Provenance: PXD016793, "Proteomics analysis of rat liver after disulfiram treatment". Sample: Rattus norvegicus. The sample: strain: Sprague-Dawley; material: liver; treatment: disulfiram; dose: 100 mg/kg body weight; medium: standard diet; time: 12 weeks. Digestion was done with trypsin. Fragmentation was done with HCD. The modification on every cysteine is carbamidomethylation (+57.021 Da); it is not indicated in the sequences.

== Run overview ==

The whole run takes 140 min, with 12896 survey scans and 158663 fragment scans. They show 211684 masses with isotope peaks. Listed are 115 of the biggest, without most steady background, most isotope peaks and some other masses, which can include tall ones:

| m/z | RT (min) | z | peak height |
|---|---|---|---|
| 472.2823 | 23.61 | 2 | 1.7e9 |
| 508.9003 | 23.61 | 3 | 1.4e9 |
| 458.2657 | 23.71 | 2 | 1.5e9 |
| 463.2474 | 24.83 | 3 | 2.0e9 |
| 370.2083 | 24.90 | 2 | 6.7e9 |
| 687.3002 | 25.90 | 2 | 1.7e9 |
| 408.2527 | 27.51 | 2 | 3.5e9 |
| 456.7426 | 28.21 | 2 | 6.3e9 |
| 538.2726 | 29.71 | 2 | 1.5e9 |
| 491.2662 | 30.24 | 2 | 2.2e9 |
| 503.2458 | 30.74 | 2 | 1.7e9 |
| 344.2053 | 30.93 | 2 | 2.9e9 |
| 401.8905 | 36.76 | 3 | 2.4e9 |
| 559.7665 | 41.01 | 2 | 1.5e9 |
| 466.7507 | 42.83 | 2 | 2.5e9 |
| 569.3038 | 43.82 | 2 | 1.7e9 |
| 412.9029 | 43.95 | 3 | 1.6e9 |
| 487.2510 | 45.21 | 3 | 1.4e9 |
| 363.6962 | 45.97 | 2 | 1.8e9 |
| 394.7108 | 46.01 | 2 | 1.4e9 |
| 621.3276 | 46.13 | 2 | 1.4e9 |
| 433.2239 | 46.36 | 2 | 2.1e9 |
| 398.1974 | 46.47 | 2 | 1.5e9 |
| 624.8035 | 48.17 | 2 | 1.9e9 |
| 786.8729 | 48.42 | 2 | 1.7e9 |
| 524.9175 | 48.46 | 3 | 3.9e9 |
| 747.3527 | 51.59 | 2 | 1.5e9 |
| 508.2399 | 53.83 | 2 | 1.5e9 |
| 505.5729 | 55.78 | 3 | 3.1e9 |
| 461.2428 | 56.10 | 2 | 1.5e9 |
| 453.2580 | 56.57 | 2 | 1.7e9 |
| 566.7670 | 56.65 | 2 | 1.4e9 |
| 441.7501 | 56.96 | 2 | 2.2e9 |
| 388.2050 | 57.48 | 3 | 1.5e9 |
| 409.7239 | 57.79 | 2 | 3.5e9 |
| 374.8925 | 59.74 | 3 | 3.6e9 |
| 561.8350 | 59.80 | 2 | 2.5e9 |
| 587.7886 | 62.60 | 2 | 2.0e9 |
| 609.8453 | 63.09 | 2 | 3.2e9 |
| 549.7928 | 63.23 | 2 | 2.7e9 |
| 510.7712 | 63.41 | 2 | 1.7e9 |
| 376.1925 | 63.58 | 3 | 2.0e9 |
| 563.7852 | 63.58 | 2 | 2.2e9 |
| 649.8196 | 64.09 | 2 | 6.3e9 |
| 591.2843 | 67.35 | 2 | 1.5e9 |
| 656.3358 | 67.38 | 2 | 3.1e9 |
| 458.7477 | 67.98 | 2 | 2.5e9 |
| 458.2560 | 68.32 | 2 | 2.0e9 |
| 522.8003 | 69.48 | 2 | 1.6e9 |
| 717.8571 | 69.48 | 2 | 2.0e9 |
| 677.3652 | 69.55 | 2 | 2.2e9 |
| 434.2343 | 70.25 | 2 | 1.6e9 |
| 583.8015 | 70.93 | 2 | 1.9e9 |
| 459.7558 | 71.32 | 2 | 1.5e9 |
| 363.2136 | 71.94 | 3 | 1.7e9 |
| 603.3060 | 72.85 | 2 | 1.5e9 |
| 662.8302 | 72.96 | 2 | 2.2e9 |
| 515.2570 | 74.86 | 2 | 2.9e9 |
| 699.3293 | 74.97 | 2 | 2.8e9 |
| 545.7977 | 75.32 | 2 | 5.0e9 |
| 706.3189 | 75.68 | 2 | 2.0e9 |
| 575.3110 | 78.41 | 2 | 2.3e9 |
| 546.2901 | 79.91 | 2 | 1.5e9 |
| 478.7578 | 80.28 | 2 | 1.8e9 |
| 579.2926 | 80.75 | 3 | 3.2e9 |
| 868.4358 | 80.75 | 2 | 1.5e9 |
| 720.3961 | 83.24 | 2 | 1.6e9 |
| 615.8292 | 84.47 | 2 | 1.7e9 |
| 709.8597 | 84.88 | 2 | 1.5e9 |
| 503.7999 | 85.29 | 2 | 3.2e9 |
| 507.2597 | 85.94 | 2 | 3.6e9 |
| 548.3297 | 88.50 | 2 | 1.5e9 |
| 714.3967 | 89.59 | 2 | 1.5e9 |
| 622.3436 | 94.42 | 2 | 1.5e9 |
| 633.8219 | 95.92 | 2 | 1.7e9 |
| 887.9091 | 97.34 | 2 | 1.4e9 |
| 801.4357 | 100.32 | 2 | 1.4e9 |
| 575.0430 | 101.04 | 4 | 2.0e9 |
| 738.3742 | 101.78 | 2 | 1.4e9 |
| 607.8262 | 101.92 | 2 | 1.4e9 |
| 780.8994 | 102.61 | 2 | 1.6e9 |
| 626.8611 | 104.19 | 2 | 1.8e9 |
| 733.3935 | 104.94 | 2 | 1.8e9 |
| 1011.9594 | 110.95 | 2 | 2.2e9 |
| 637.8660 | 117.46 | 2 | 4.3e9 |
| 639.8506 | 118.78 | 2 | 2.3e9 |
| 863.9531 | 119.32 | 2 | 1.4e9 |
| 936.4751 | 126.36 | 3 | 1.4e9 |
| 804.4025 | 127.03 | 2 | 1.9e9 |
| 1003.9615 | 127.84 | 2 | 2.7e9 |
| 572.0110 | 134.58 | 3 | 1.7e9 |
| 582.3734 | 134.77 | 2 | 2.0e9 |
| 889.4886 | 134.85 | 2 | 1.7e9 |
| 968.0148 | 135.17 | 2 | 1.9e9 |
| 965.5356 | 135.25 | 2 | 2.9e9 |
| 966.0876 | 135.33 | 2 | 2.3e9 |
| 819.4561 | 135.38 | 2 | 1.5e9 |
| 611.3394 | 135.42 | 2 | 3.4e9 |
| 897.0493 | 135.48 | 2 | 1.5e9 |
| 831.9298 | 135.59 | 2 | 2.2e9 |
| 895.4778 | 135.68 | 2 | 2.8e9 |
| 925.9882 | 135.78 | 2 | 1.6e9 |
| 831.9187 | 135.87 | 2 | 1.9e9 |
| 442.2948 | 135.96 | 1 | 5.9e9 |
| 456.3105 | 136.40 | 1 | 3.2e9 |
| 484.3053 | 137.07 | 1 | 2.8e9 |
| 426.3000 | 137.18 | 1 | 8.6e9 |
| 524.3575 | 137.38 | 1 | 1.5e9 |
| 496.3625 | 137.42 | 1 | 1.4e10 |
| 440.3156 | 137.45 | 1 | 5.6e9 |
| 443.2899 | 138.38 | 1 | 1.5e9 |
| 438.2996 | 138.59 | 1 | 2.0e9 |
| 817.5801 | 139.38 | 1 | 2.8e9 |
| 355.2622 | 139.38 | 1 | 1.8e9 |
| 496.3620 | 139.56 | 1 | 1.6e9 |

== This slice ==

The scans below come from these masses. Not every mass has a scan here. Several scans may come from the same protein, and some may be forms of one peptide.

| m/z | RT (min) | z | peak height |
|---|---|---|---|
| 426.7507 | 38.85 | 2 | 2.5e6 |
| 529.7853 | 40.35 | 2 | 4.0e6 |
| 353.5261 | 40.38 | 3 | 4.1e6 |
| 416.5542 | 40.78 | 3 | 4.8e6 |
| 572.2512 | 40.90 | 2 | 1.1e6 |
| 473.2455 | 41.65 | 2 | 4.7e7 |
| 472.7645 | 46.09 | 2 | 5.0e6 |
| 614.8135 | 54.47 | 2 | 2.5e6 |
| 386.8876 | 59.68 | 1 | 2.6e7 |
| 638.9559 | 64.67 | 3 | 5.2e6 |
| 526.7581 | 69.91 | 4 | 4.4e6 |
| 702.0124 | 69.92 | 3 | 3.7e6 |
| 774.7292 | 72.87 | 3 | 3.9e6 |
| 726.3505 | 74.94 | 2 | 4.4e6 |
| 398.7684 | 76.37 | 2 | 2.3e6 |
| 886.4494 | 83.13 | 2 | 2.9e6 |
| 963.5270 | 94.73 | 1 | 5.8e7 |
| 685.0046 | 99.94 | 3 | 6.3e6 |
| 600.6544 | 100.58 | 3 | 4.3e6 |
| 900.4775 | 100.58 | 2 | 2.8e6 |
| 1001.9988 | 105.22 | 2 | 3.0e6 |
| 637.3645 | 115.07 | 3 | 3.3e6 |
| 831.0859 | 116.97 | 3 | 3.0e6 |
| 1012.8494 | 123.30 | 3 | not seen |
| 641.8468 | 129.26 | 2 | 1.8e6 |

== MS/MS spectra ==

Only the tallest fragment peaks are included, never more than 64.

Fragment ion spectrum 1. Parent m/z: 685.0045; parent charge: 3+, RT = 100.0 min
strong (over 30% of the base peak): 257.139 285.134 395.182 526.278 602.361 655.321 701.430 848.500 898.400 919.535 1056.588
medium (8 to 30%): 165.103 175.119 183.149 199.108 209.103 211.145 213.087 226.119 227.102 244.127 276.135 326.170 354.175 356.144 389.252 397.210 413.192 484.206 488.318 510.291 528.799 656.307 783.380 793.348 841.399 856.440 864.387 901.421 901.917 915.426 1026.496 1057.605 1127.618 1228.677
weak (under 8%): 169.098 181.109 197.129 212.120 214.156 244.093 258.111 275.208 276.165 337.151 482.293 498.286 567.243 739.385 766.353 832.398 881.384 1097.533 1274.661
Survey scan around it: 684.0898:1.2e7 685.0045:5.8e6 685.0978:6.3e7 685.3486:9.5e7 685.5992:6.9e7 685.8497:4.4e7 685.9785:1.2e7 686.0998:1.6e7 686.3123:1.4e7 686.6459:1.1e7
Assignments:
175.119	y1 +R
739.385	y6
1274.661	y10
1026.496	precursor²⁺
Matches:
1) NPSTSQYFFQLQEHAVR selected as M+1 (likely)
2) N(deam)PSTSQYFFQLQEHAVR (unlikely)
The 1 Da shift has two readings: isotope or deamidation.
From: Stabilin-2 (Stab2, Q8CFM6), if the peptide is right

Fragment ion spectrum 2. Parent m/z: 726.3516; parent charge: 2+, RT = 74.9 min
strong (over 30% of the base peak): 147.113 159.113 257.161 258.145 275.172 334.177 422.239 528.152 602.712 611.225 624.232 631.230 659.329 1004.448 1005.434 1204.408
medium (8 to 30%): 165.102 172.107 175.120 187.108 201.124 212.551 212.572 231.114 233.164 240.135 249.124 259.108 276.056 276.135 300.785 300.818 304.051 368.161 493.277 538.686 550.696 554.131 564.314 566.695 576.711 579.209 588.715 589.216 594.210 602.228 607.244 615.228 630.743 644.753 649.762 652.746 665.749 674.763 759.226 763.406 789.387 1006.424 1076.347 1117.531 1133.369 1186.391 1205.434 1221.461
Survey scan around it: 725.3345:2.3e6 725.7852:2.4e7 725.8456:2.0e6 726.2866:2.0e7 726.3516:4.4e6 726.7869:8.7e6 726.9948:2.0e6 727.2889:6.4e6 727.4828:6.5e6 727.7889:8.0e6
Assignments:
175.120	y1 +R
659.329	y5
1004.448	y8 +GCQ
1117.531	y9 +I
187.108	b2 +SV
334.177	b3 +F
257.161	y2-NH3
159.113	a2
Matches:
1) SVFIGCQPQCVR selected as M+1 (likely)
From: Stabilin-2 (Stab2, Q8CFM6), if the peptide is right

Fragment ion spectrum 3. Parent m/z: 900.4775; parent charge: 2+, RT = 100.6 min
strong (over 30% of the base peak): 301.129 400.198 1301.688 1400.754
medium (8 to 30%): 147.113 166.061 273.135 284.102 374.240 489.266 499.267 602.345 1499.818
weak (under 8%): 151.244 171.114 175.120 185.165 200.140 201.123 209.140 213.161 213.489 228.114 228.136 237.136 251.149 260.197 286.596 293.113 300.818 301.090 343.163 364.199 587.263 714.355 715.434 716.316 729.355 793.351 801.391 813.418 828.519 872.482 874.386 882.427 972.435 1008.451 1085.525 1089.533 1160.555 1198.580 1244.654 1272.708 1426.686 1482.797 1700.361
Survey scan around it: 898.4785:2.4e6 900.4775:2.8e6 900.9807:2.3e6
Assignments:
147.113	y1 +K
260.197	y2 +L
374.240	y3 +N
489.266	y4 +D
602.345	y5 +L
715.434	y6 +L
828.519	y7 +L
1244.654	y10 +CQQ
1301.688	y11 +G
1400.754	y12 +V
1499.818	y13 +V
301.129	b2 +YH
400.198	b3 +V
499.267	b4 +V
716.316	b6 +GC
972.435	b8 +QQ
1085.525	b9 +L
1482.797	y13-NH3
273.135	a2
209.140	HV-CO internal
237.136	HV internal
343.163	LDN internal
Matches:
1) YHVVGCQQLLLDNLK (confident)
From: Stabilin-2 (Stab2, Q8CFM6)

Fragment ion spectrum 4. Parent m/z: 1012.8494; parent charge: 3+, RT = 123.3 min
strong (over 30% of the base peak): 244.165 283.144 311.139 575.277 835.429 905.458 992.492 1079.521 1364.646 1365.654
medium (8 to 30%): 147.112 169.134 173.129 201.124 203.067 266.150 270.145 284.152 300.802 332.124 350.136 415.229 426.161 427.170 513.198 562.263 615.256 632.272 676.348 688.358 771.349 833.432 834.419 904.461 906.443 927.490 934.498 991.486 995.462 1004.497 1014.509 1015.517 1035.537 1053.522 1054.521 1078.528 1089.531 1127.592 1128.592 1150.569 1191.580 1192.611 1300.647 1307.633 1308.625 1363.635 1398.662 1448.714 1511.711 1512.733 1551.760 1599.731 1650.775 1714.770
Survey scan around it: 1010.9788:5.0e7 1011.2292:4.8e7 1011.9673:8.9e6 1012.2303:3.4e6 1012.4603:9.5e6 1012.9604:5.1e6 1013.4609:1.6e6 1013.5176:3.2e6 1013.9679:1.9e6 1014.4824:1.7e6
Assignments:
147.112	y1 +K
575.277	y5
688.358	y6 +I
835.429	y7 +F
934.498	y8 +V
1035.537	y9 +T
1150.569	y10 +D
1365.654	y12 +SQ
1551.760	y14 +SV
201.124	b2 +VT
1089.531	b11
173.129	a2
Matches:
1) VTTSATTLQGEPVSISVSQDTVFINNEAK (probable)
From: Stabilin-2 (Stab2, Q8CFM6)
Further peaks fit a co-eluting peptide: YFDSFGDLSSASAIM(ox)GNPK, 2+, precursor 1011.96. Ions: y2 244.165, b2 311.139, y4 415.229, b3 426.161, b4 513.198, y5 562.263, y10 991.486

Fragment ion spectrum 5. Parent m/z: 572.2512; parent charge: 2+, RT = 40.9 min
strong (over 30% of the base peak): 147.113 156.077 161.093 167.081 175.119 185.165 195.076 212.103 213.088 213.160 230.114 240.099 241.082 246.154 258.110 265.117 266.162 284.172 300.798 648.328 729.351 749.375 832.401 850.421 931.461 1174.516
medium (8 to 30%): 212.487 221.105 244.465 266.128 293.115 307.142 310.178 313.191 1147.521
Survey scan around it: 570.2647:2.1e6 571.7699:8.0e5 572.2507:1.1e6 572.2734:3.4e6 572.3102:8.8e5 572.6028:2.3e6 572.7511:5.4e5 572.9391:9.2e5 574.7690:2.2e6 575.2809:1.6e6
Assignments: none
Matches: no peptide assigned

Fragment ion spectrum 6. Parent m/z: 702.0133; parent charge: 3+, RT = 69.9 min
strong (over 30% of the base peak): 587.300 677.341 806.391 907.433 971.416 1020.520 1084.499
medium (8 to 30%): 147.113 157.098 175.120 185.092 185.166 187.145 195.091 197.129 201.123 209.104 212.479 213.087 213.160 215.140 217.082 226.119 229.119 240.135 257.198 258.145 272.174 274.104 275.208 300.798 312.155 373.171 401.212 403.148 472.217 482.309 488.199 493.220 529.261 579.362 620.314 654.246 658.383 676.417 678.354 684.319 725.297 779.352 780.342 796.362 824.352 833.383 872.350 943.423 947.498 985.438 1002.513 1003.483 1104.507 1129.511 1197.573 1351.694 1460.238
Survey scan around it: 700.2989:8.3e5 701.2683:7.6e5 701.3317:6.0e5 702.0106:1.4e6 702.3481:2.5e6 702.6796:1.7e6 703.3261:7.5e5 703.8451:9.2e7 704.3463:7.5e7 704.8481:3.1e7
Assignments:
147.113	y1 +K
275.208	y2 +K
620.314	y5 +SEE
677.341	y6 +G
806.391	y7 +E
907.433	y8 +T
1020.520	y9 +L
1351.694	y12 +AFL
157.098	b2 +VG
824.352	b9
971.416	b10 +F
1084.499	b11 +L
1197.573	b12 +L
257.198	y2-H2O
258.145	y4-H2O²⁺
1002.513	y9-H2O
1003.483	y9-NH3
943.423	a10
187.145	LT-CO internal
197.129	LT-H2O internal
215.140	LT internal
217.082	TD internal
274.104	GTD internal
Matches:
1) VGGTDGHEAFLLTEGSEEKK (confident)
From: Mitofusin-2 (Mfn2, Q8R500)

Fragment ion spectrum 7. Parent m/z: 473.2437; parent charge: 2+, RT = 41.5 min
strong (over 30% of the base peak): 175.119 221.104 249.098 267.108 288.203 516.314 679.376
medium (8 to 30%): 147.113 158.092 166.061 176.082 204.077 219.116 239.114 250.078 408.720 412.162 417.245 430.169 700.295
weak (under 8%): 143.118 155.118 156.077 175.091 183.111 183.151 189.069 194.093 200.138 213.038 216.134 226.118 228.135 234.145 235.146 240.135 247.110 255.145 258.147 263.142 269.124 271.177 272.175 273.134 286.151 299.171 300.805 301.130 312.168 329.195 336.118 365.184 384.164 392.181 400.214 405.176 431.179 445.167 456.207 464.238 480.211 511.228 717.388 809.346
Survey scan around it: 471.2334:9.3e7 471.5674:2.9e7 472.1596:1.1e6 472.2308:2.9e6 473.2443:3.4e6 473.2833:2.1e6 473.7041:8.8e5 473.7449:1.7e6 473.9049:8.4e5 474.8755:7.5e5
Assignments:
175.119	y1 +R
288.203	y2 +L
417.245	y3 +E
516.314	y4 +V
679.376	y5 +Y
408.720	y6²⁺ +H
267.108	b2 +EH
430.169	b3 +Y
158.092	y1-NH3
271.177	y2-NH3
400.214	y3-NH3
249.098	b2-H2O
412.162	b3-H2O
511.228	b4-H2O
239.114	a2
464.238	precursor-H2O²⁺
273.134	HY-CO internal
301.130	HY internal
392.181	YVE internal
Matches:
1) EHYVELR (confident)
From: Nucleoside diphosphate kinase (Nme3, Q99NI1)

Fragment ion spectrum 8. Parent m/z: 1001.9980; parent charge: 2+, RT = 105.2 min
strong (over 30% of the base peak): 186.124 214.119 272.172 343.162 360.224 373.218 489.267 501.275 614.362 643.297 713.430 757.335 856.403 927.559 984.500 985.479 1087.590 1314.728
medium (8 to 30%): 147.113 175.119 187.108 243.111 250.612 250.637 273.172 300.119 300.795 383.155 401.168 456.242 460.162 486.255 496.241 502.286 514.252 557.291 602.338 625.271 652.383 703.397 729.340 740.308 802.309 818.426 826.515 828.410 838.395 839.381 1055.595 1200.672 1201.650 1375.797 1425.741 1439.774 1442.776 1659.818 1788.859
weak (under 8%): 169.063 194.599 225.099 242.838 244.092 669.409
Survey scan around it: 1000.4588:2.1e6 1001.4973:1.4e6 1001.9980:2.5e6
Assignments:
175.119	y1 +R
272.172	y2 +P
373.218	y3 +T
501.275	y4 +Q
614.362	y5 +I
713.430	y6 +V
826.515	y7 +L
927.559	y8 +T
1087.590	y9 +C
1200.672	y10 +L
1314.728	y11 +N
1442.776	y12 +Q
1659.818	y14 +GC
1788.859	y15 +E
214.119	b2 +NV
343.162	b3 +E
802.309	b7
1425.741	y12-NH3
383.155	b4-NH3
186.124	a2
460.162	GCQN internal
Matches:
1) NVEGCQNLCTLVIQTPR selected as M+1 (confident)
From: a variant or close relative of Stabilin-2 (Stab2, Q8CFM6)

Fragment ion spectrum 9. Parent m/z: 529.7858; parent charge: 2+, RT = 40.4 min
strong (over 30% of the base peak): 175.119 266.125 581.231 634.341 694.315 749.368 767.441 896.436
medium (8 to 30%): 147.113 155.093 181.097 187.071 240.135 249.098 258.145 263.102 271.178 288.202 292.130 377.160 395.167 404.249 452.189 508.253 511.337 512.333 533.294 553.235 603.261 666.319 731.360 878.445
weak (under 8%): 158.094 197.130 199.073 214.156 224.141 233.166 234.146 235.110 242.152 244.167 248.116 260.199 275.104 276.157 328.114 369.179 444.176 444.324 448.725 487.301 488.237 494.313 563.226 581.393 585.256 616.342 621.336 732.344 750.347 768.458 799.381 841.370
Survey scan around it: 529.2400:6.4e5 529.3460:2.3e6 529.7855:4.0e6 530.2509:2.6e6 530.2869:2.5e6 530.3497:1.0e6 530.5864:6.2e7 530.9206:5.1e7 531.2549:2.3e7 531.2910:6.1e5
Assignments:
147.113	y1 +K
260.199	y2 +L
444.324	y4 +AL
767.441	y7 +GEH
292.130	b2 +YQ
799.381	b7
275.104	b2-NH3
Matches:
1) YQGEHALLK (probable)
From: CCA tRNA nucleotidyltransferase 1, mitochondrial (Trnt1, Q4VBH2)

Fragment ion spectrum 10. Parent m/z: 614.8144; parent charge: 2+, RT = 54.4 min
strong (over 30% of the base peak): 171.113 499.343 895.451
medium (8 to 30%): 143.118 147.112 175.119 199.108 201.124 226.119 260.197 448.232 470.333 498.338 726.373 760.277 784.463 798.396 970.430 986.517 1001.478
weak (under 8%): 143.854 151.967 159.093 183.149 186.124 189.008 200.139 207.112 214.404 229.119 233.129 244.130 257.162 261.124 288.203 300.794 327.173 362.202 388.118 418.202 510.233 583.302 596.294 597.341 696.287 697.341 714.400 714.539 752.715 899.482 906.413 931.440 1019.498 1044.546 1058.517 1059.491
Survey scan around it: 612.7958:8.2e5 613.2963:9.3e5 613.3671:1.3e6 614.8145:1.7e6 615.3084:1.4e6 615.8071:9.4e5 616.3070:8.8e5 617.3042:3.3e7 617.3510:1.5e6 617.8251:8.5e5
Assignments:
147.112	y1 +K
362.202	y3 +SQ
596.294	y5 +YA
697.341	y6 +T
798.396	y7 +T
895.451	y8 +P
448.232	y8²⁺
1058.517	y9 +Y
171.113	b2 +VA
257.162	y2-H2O
143.118	a2
Matches:
1) VAYPTTYASQK (confident)
From: Stabilin-2 (Stab2, Q8CFM6)

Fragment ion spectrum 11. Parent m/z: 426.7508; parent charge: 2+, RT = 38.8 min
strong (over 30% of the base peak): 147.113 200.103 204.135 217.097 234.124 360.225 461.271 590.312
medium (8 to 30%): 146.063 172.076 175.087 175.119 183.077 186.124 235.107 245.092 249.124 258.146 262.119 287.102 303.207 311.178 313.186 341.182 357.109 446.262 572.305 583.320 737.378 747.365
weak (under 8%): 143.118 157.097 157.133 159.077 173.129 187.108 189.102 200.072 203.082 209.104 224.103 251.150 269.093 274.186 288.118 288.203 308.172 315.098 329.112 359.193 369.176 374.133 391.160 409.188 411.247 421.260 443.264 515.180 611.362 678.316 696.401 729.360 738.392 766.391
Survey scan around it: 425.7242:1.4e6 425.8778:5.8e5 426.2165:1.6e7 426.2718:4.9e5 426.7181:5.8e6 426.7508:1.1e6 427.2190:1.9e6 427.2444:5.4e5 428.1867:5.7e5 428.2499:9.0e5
Assignments:
147.113	y1 +K
446.262	y4 +GLE
583.320	y5 +H
696.401	y6 +I
157.097	b2 +GV
258.146	y2-H2O
Matches:
1) GVIHGLEK (probable)
From: Stabilin-2 (Stab2, Q8CFM6)

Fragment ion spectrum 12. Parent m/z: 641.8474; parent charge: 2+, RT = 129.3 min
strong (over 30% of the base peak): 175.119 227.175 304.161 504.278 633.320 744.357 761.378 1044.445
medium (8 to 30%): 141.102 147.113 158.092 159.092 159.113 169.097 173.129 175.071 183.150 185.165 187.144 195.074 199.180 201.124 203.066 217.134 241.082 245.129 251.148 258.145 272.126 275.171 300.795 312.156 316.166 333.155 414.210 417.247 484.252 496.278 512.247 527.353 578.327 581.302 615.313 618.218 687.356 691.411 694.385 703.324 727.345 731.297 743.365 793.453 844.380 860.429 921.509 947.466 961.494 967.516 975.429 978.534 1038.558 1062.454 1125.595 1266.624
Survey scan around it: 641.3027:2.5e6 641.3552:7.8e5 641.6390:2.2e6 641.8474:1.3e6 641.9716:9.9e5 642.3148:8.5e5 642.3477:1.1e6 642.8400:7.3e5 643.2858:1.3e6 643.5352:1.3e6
Assignments:
147.113	y1 +K
275.171	y2 +Q
578.327	y5 +GFV
691.411	y6 +L
967.516	y8 +FE
1038.558	y9 +A
245.129	b2 +FP
316.166	b3 +A
258.145	y2-NH3
504.278	y4-NH3
687.356	b6-H2O
744.357	b7-H2O
217.134	a2
633.320	precursor-NH3²⁺
417.247	LGFV internal
615.313	PAFELG internal
Matches:
1) FPAFELGFVQK (confident)
From: LanC like glutathione S-transferase 2 (Lancl2, A0ABK0LJ32)

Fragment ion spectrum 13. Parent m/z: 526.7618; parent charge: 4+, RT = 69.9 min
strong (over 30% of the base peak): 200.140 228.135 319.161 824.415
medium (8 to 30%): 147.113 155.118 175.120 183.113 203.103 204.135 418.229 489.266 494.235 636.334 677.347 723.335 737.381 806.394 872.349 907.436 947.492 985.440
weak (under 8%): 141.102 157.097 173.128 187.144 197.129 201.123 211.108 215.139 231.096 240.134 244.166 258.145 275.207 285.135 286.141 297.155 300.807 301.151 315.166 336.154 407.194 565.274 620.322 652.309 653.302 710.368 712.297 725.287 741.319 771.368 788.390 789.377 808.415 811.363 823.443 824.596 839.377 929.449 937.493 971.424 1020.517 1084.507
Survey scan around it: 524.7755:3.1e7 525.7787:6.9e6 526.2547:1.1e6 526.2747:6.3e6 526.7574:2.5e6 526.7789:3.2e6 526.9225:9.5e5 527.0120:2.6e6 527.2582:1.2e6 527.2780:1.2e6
The same neutral mass as scan 6, at another charge and at about the same time. The peaks in common include scan 6's b11, y1, y2, y5, y6, y7, y8 and y9.
Assignments:
147.113	y1 +K
275.207	y2 +K
620.322	y5 +SEE
677.347	y6 +G
806.394	y7 +E
907.436	y8 +T
1020.517	y9 +L
157.097	b2 +VG
315.166	b4 +GT
971.424	b10
1084.507	b11 +L
653.302	b19³⁺
258.145	y4-H2O²⁺
297.155	b4-H2O
Matches:
1) VGGTDGHEAFLLTEGSEEKK (confident)
From: Mitofusin-2 (Mfn2, Q8R500)
Further peaks fit a co-eluting peptide: NLSTFAVDGK, 2+, precursor 526.27. Ions: y2 204.135, b2 228.135, y3 319.161, y4 418.229, y5 489.266, y6 636.334, y7 737.381, y8 824.415, y9 937.493

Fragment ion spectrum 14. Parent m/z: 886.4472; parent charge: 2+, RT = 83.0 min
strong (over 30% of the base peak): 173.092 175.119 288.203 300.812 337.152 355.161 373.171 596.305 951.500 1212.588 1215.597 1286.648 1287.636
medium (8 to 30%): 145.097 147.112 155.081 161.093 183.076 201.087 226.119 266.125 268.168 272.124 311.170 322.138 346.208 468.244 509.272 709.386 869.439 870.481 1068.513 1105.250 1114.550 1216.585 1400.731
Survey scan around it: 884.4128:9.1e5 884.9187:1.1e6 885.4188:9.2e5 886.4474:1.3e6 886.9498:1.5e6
Assignments:
147.112	y1 +K
346.208	y3 +AQ
509.272	y4 +Y
596.305	y5 +S
709.386	y6 +L
1114.550	y9 +YNQ
1215.597	y10 +T
201.087	b2 +EA
272.124	b3 +A
373.171	b4 +T
183.076	b2-H2O
355.161	b4-H2O
468.244	b5-H2O
173.092	a2
322.138	SYA internal
Matches:
1) EAATIATYNQLSYAQK (confident)
From: Stabilin-2 (Stab2, Q8CFM6)

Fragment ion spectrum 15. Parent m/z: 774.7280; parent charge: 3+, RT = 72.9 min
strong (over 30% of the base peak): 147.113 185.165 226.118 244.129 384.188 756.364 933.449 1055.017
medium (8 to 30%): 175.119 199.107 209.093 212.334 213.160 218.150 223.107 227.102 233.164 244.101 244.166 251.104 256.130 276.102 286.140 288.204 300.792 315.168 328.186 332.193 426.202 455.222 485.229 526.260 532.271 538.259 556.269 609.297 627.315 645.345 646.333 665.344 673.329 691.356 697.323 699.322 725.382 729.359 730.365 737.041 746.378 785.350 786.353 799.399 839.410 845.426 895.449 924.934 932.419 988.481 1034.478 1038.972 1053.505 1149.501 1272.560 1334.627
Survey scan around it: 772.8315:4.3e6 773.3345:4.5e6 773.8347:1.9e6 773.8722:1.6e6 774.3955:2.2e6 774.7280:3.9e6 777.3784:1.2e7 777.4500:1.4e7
Assignments:
147.113	y1 +K
218.150	y2 +A
332.193	y3 +N
532.271	y5 +AE
845.426	y8 +EAI
730.365	y13²⁺
933.449	y17²⁺
1055.017	y19²⁺ +DK
213.160	b2 +IV
328.186	b3 +D
725.382	b7
895.449	b16²⁺
315.168	y3-NH3
924.934	y17-NH3²⁺
988.481	y18-H2O²⁺
673.329	b12-H2O²⁺
185.165	a2
Matches:
1) IVDKPGDHDRETLEAIAENAK selected as M+1 (confident)
From: CCA tRNA nucleotidyltransferase 1, mitochondrial (Trnt1, Q4VBH2)

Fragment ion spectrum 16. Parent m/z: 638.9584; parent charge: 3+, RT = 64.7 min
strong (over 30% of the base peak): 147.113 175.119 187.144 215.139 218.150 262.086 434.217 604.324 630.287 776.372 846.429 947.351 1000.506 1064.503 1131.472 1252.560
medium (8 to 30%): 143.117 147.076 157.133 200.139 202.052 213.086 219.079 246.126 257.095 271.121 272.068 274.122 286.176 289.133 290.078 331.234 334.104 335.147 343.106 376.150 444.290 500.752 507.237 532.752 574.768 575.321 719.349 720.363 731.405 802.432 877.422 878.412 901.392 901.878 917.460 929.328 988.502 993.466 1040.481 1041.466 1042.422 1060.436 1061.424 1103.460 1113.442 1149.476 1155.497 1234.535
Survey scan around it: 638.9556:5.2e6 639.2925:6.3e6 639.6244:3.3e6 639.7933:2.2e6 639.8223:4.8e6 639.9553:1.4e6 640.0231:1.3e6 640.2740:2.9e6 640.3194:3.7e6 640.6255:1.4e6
Assignments:
175.119	y1 +R
335.147	y2 +C
434.217	y3 +V
604.324	y5 +GI
719.349	y6 +D
776.372	y7 +G
877.422	y8 +T
1040.481	y9 +Y
1155.497	y10 +D
1252.560	y11 +P
901.392	y15²⁺
274.122	b2 +IC
1234.535	y11-H2O
246.126	a2
376.150	PDY internal
Matches:
1) ICTCKPDYTGDGIVCR (confident)
From: Stabilin-2 (Stab2, Q8CFM6)

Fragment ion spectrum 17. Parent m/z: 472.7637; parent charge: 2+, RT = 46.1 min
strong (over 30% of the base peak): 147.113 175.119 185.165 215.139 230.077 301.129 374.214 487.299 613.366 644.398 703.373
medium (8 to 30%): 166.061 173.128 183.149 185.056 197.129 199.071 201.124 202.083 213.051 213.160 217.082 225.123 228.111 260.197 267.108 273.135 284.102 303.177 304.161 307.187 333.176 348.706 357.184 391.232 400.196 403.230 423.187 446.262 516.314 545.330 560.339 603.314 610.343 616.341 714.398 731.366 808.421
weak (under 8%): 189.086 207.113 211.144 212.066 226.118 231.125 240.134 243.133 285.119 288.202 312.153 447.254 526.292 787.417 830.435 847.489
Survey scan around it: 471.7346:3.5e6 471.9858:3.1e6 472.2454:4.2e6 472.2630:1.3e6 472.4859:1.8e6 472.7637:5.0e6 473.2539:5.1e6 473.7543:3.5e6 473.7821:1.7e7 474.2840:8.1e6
Assignments:
147.113	y1 +K
333.176	y3 +GE
446.262	y4 +L
545.330	y5 +V
644.398	y6 +V
391.232	y7²⁺ +H
301.129	b2 +YH
400.196	b3 +V
273.135	a2
Matches:
1) YHVVLGEK (confident)
From: Stabilin-2 (Stab2, Q8CFM6)

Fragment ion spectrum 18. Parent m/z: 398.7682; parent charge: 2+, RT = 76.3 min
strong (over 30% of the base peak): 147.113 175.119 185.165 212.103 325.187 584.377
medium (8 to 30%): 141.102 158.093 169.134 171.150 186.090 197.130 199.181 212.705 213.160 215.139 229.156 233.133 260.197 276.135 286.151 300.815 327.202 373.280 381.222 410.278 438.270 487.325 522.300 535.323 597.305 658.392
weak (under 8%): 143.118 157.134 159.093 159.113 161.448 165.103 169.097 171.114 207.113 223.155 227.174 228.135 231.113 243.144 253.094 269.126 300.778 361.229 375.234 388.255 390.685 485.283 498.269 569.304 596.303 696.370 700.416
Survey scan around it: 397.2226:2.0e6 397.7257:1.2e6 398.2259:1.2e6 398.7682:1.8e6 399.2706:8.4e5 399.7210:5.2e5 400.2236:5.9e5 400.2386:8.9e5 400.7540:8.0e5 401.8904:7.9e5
Assignments:
147.113	y1 +K
260.197	y2 +I
373.280	y3 +L
487.325	y4 +N
584.377	y5 +P
213.160	b2 +IV
185.165	a2
325.187	PNL internal
438.270	PNLI internal
Matches:
1) IVPNLIK (likely)
From: LanC like glutathione S-transferase 2 (Lancl2, A0ABK0LJ32), if the peptide is right

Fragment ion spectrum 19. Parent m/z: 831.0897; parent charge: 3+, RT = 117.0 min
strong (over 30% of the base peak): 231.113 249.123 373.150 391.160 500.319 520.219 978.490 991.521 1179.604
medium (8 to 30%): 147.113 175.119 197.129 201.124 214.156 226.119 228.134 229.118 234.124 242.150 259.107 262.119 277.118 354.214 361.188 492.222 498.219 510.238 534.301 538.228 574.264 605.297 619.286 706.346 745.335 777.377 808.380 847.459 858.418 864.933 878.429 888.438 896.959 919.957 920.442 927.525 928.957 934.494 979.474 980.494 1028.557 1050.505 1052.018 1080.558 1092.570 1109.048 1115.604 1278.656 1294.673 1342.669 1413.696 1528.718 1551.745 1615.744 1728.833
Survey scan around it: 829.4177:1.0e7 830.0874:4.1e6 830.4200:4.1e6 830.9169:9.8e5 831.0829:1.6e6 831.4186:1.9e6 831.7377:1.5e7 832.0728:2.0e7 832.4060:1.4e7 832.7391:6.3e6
Assignments:
147.113	y1 +K
605.297	y5
706.346	y6 +T
777.377	y7 +A
878.429	y8 +T
979.474	y9 +T
1050.505	y10 +A
229.118	b2 +DL
1080.558	b10
1294.673	b12 +VD
1179.604	y22-H2O²⁺
201.124	a2
Matches:
1) DLLNGVKPQDVDFATTATPTEMK (probable)
From: CCA tRNA nucleotidyltransferase 1, mitochondrial (Trnt1, Q4VBH2)
Further peaks fit a co-eluting peptide: EFNFVQLSDAYSTGSSLM(ox)PQKK, 3+, precursor 831.74. Ions: b2 277.118, b3 391.160, y4 500.319, b4 538.228, y9 991.521, y10 1092.570, y12 1342.669, y13 1413.696

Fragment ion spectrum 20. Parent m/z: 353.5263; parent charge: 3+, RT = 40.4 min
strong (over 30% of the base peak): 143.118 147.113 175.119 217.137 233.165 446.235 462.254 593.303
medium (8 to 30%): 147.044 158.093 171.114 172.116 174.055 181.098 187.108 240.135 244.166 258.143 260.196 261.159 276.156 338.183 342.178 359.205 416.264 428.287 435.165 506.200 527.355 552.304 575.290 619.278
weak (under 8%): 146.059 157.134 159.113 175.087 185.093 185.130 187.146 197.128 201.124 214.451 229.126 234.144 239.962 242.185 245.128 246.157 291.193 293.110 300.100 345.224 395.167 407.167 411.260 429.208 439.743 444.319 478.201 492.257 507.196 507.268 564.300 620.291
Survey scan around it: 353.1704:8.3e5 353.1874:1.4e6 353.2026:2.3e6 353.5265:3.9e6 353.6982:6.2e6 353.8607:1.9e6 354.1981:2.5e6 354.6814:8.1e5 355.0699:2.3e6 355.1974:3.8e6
Same neutral mass as scan 9, at another charge and at about the same time. Shared peaks include that scan's y1, y2 and y4.
Assignments:
147.113	y1 +K
260.196	y2 +L
187.146	y3²⁺ +L
444.319	y4 +A
291.193	y5²⁺ +H
478.201	b4
242.185	y2-H2O
439.743	y8-NH3²⁺
Matches:
1) YQGEHALLK (probable)
From: CCA tRNA nucleotidyltransferase 1, mitochondrial (Trnt1, Q4VBH2)

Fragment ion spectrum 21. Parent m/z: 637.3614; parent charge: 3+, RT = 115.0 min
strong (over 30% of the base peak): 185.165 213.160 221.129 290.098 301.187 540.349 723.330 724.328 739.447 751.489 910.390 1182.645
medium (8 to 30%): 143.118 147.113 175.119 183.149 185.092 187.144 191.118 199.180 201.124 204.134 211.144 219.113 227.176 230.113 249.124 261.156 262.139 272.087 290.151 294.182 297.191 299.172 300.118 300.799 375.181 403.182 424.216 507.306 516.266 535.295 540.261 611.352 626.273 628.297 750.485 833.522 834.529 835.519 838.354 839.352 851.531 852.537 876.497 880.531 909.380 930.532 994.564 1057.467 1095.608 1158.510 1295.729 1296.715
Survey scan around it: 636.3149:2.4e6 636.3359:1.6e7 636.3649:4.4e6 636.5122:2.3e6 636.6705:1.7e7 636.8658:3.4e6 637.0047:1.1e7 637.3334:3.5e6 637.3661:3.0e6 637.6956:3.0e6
Assignments:
147.113	y1 +K
262.139	y2 +D
611.352	y5 +HVI
880.531	y8 +GVI
994.564	y9 +N
1095.608	y10 +T
1182.645	y11 +S
1295.729	y12 +I
213.160	b2 +VL
185.165	a2
Matches:
1) VLSSDIISTNGVIHVIDK (confident)
From: Stabilin-2 (Stab2, Q8CFM6)
Further peaks fit a co-eluting peptide: KQGLLPLTFADPSDYNK, 3+, precursor 636.34. Ions: y2 261.156, y3 424.216, b5 540.349, y5 626.273, y6 723.330, b7 750.485, y7 838.354, b8 851.531

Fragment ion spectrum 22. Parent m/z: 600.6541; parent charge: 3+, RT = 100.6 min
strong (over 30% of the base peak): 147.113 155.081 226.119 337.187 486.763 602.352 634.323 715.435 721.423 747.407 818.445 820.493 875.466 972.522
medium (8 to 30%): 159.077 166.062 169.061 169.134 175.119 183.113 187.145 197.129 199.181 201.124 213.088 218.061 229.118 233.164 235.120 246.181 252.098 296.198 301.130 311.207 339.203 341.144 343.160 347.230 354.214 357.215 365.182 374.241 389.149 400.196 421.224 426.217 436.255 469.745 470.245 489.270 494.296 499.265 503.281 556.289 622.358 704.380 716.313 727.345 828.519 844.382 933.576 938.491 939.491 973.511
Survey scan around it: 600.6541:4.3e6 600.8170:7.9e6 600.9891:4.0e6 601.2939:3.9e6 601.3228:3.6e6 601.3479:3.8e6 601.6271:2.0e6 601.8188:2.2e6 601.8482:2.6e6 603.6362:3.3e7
Same neutral mass as scan 3, in a different charge state and at about the same time. Recurring here: that scan's b4, b6, y1, y3, y4, y5, y6 and y7.
Assignments:
147.113	y1 +K
374.241	y3 +NL
489.270	y4 +D
602.352	y5 +L
715.435	y6 +L
828.519	y7 +L
301.130	b2 +YH
400.196	b3 +V
499.265	b4 +V
556.289	b5 +G
716.313	b6 +C
844.382	b7 +Q
357.215	y3-NH3
Matches:
1) YHVVGCQQLLLDNLK (confident)
From: Stabilin-2 (Stab2, Q8CFM6)
Further peaks fit a co-eluting peptide: LDPGAIMEQVK, 2+, precursor 600.82. Ions: b2 229.118, y2 246.181, y4 503.281, y5 634.323, y6 747.407, y7 818.445, y8 875.466, y9 972.522

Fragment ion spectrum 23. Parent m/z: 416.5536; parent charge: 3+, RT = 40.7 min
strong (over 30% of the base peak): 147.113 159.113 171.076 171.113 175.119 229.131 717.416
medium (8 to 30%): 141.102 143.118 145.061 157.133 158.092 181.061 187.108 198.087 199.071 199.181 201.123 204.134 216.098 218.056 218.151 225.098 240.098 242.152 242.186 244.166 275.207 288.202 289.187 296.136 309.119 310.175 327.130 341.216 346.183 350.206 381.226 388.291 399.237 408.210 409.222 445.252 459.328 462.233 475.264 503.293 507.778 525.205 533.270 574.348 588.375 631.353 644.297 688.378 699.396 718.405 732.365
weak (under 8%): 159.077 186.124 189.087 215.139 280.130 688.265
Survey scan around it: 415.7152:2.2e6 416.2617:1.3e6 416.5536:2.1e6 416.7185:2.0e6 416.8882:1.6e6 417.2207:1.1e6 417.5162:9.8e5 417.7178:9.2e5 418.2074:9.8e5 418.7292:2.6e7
Assignments:
147.113	y1 +K
275.207	y2 +K
388.291	y3 +L
459.328	y4 +A
588.375	y5 +E
717.416	y6 +E
699.396	y6-H2O
350.206	y6-H2O²⁺
507.778	y9-NH3²⁺
199.071	b2-H2O
327.130	b3-H2O
189.087	a2
Matches:
1) ESQSVEEALKK (probable)
From: GMP synthase [glutamine-hydrolyzing] (Gmps, Q4V7C6)

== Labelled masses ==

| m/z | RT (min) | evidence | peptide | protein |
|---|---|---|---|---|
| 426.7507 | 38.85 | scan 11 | GVIHGLEK | Stab2 |
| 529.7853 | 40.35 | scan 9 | YQGEHALLK | Trnt1 |
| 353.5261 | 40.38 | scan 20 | YQGEHALLK | Trnt1 |
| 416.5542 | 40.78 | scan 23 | ESQSVEEALKK | Gmps |
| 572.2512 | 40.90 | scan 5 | unknown | - |
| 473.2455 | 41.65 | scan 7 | EHYVELR | Nme3 |
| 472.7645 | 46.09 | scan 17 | YHVVLGEK | Stab2 |
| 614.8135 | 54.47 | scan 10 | VAYPTTYASQK | Stab2 |
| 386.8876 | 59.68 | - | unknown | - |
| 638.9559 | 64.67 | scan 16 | ICTCKPDYTGDGIVCR | Stab2 |
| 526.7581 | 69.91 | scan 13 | VGGTDGHEAFLLTEGSEEKK | Mfn2 |
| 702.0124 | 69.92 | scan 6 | VGGTDGHEAFLLTEGSEEKK | Mfn2 |
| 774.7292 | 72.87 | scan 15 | IVDKPGDHDRETLEAIAENAK selected as M+1 | Trnt1 |
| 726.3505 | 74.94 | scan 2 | SVFIGCQPQCVR selected as M+1 (uncertain) | Stab2, if the peptide is right |
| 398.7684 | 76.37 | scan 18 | IVPNLIK (uncertain) | Lancl2, if the peptide is right |
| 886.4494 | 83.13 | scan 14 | EAATIATYNQLSYAQK | Stab2 |
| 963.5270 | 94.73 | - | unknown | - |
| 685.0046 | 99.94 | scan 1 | NPSTSQYFFQLQEHAVR selected as M+1 (uncertain) | Stab2, if the peptide is right |
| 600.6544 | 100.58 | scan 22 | YHVVGCQQLLLDNLK | Stab2 |
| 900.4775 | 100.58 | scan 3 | YHVVGCQQLLLDNLK | Stab2 |
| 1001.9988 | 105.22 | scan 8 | NVEGCQNLCTLVIQTPR selected as M+1 | a variant or close relative of Stab2 |
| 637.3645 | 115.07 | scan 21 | VLSSDIISTNGVIHVIDK | Stab2 |
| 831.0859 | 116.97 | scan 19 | DLLNGVKPQDVDFATTATPTEMK | Trnt1 |
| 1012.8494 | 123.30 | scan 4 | VTTSATTLQGEPVSISVSQDTVFINNEAK | Stab2 |
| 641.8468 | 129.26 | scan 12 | FPAFELGFVQK | Lancl2 |

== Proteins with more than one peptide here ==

- Scans 3, 4, 8, 10, 11, 14, 16, 17, 21 and 22: 9 peptides of Stabilin-2 (Stab2, Q8CFM6) or of its close relatives. Scans 1 and 2 may belong here too.
- Scans 9, 15, 19 and 20: 3 peptides of CCA tRNA nucleotidyltransferase 1, mitochondrial (Trnt1, Q4VBH2). These scans cover residues 68-90, 208-228 and 368-376 of its 434 residues.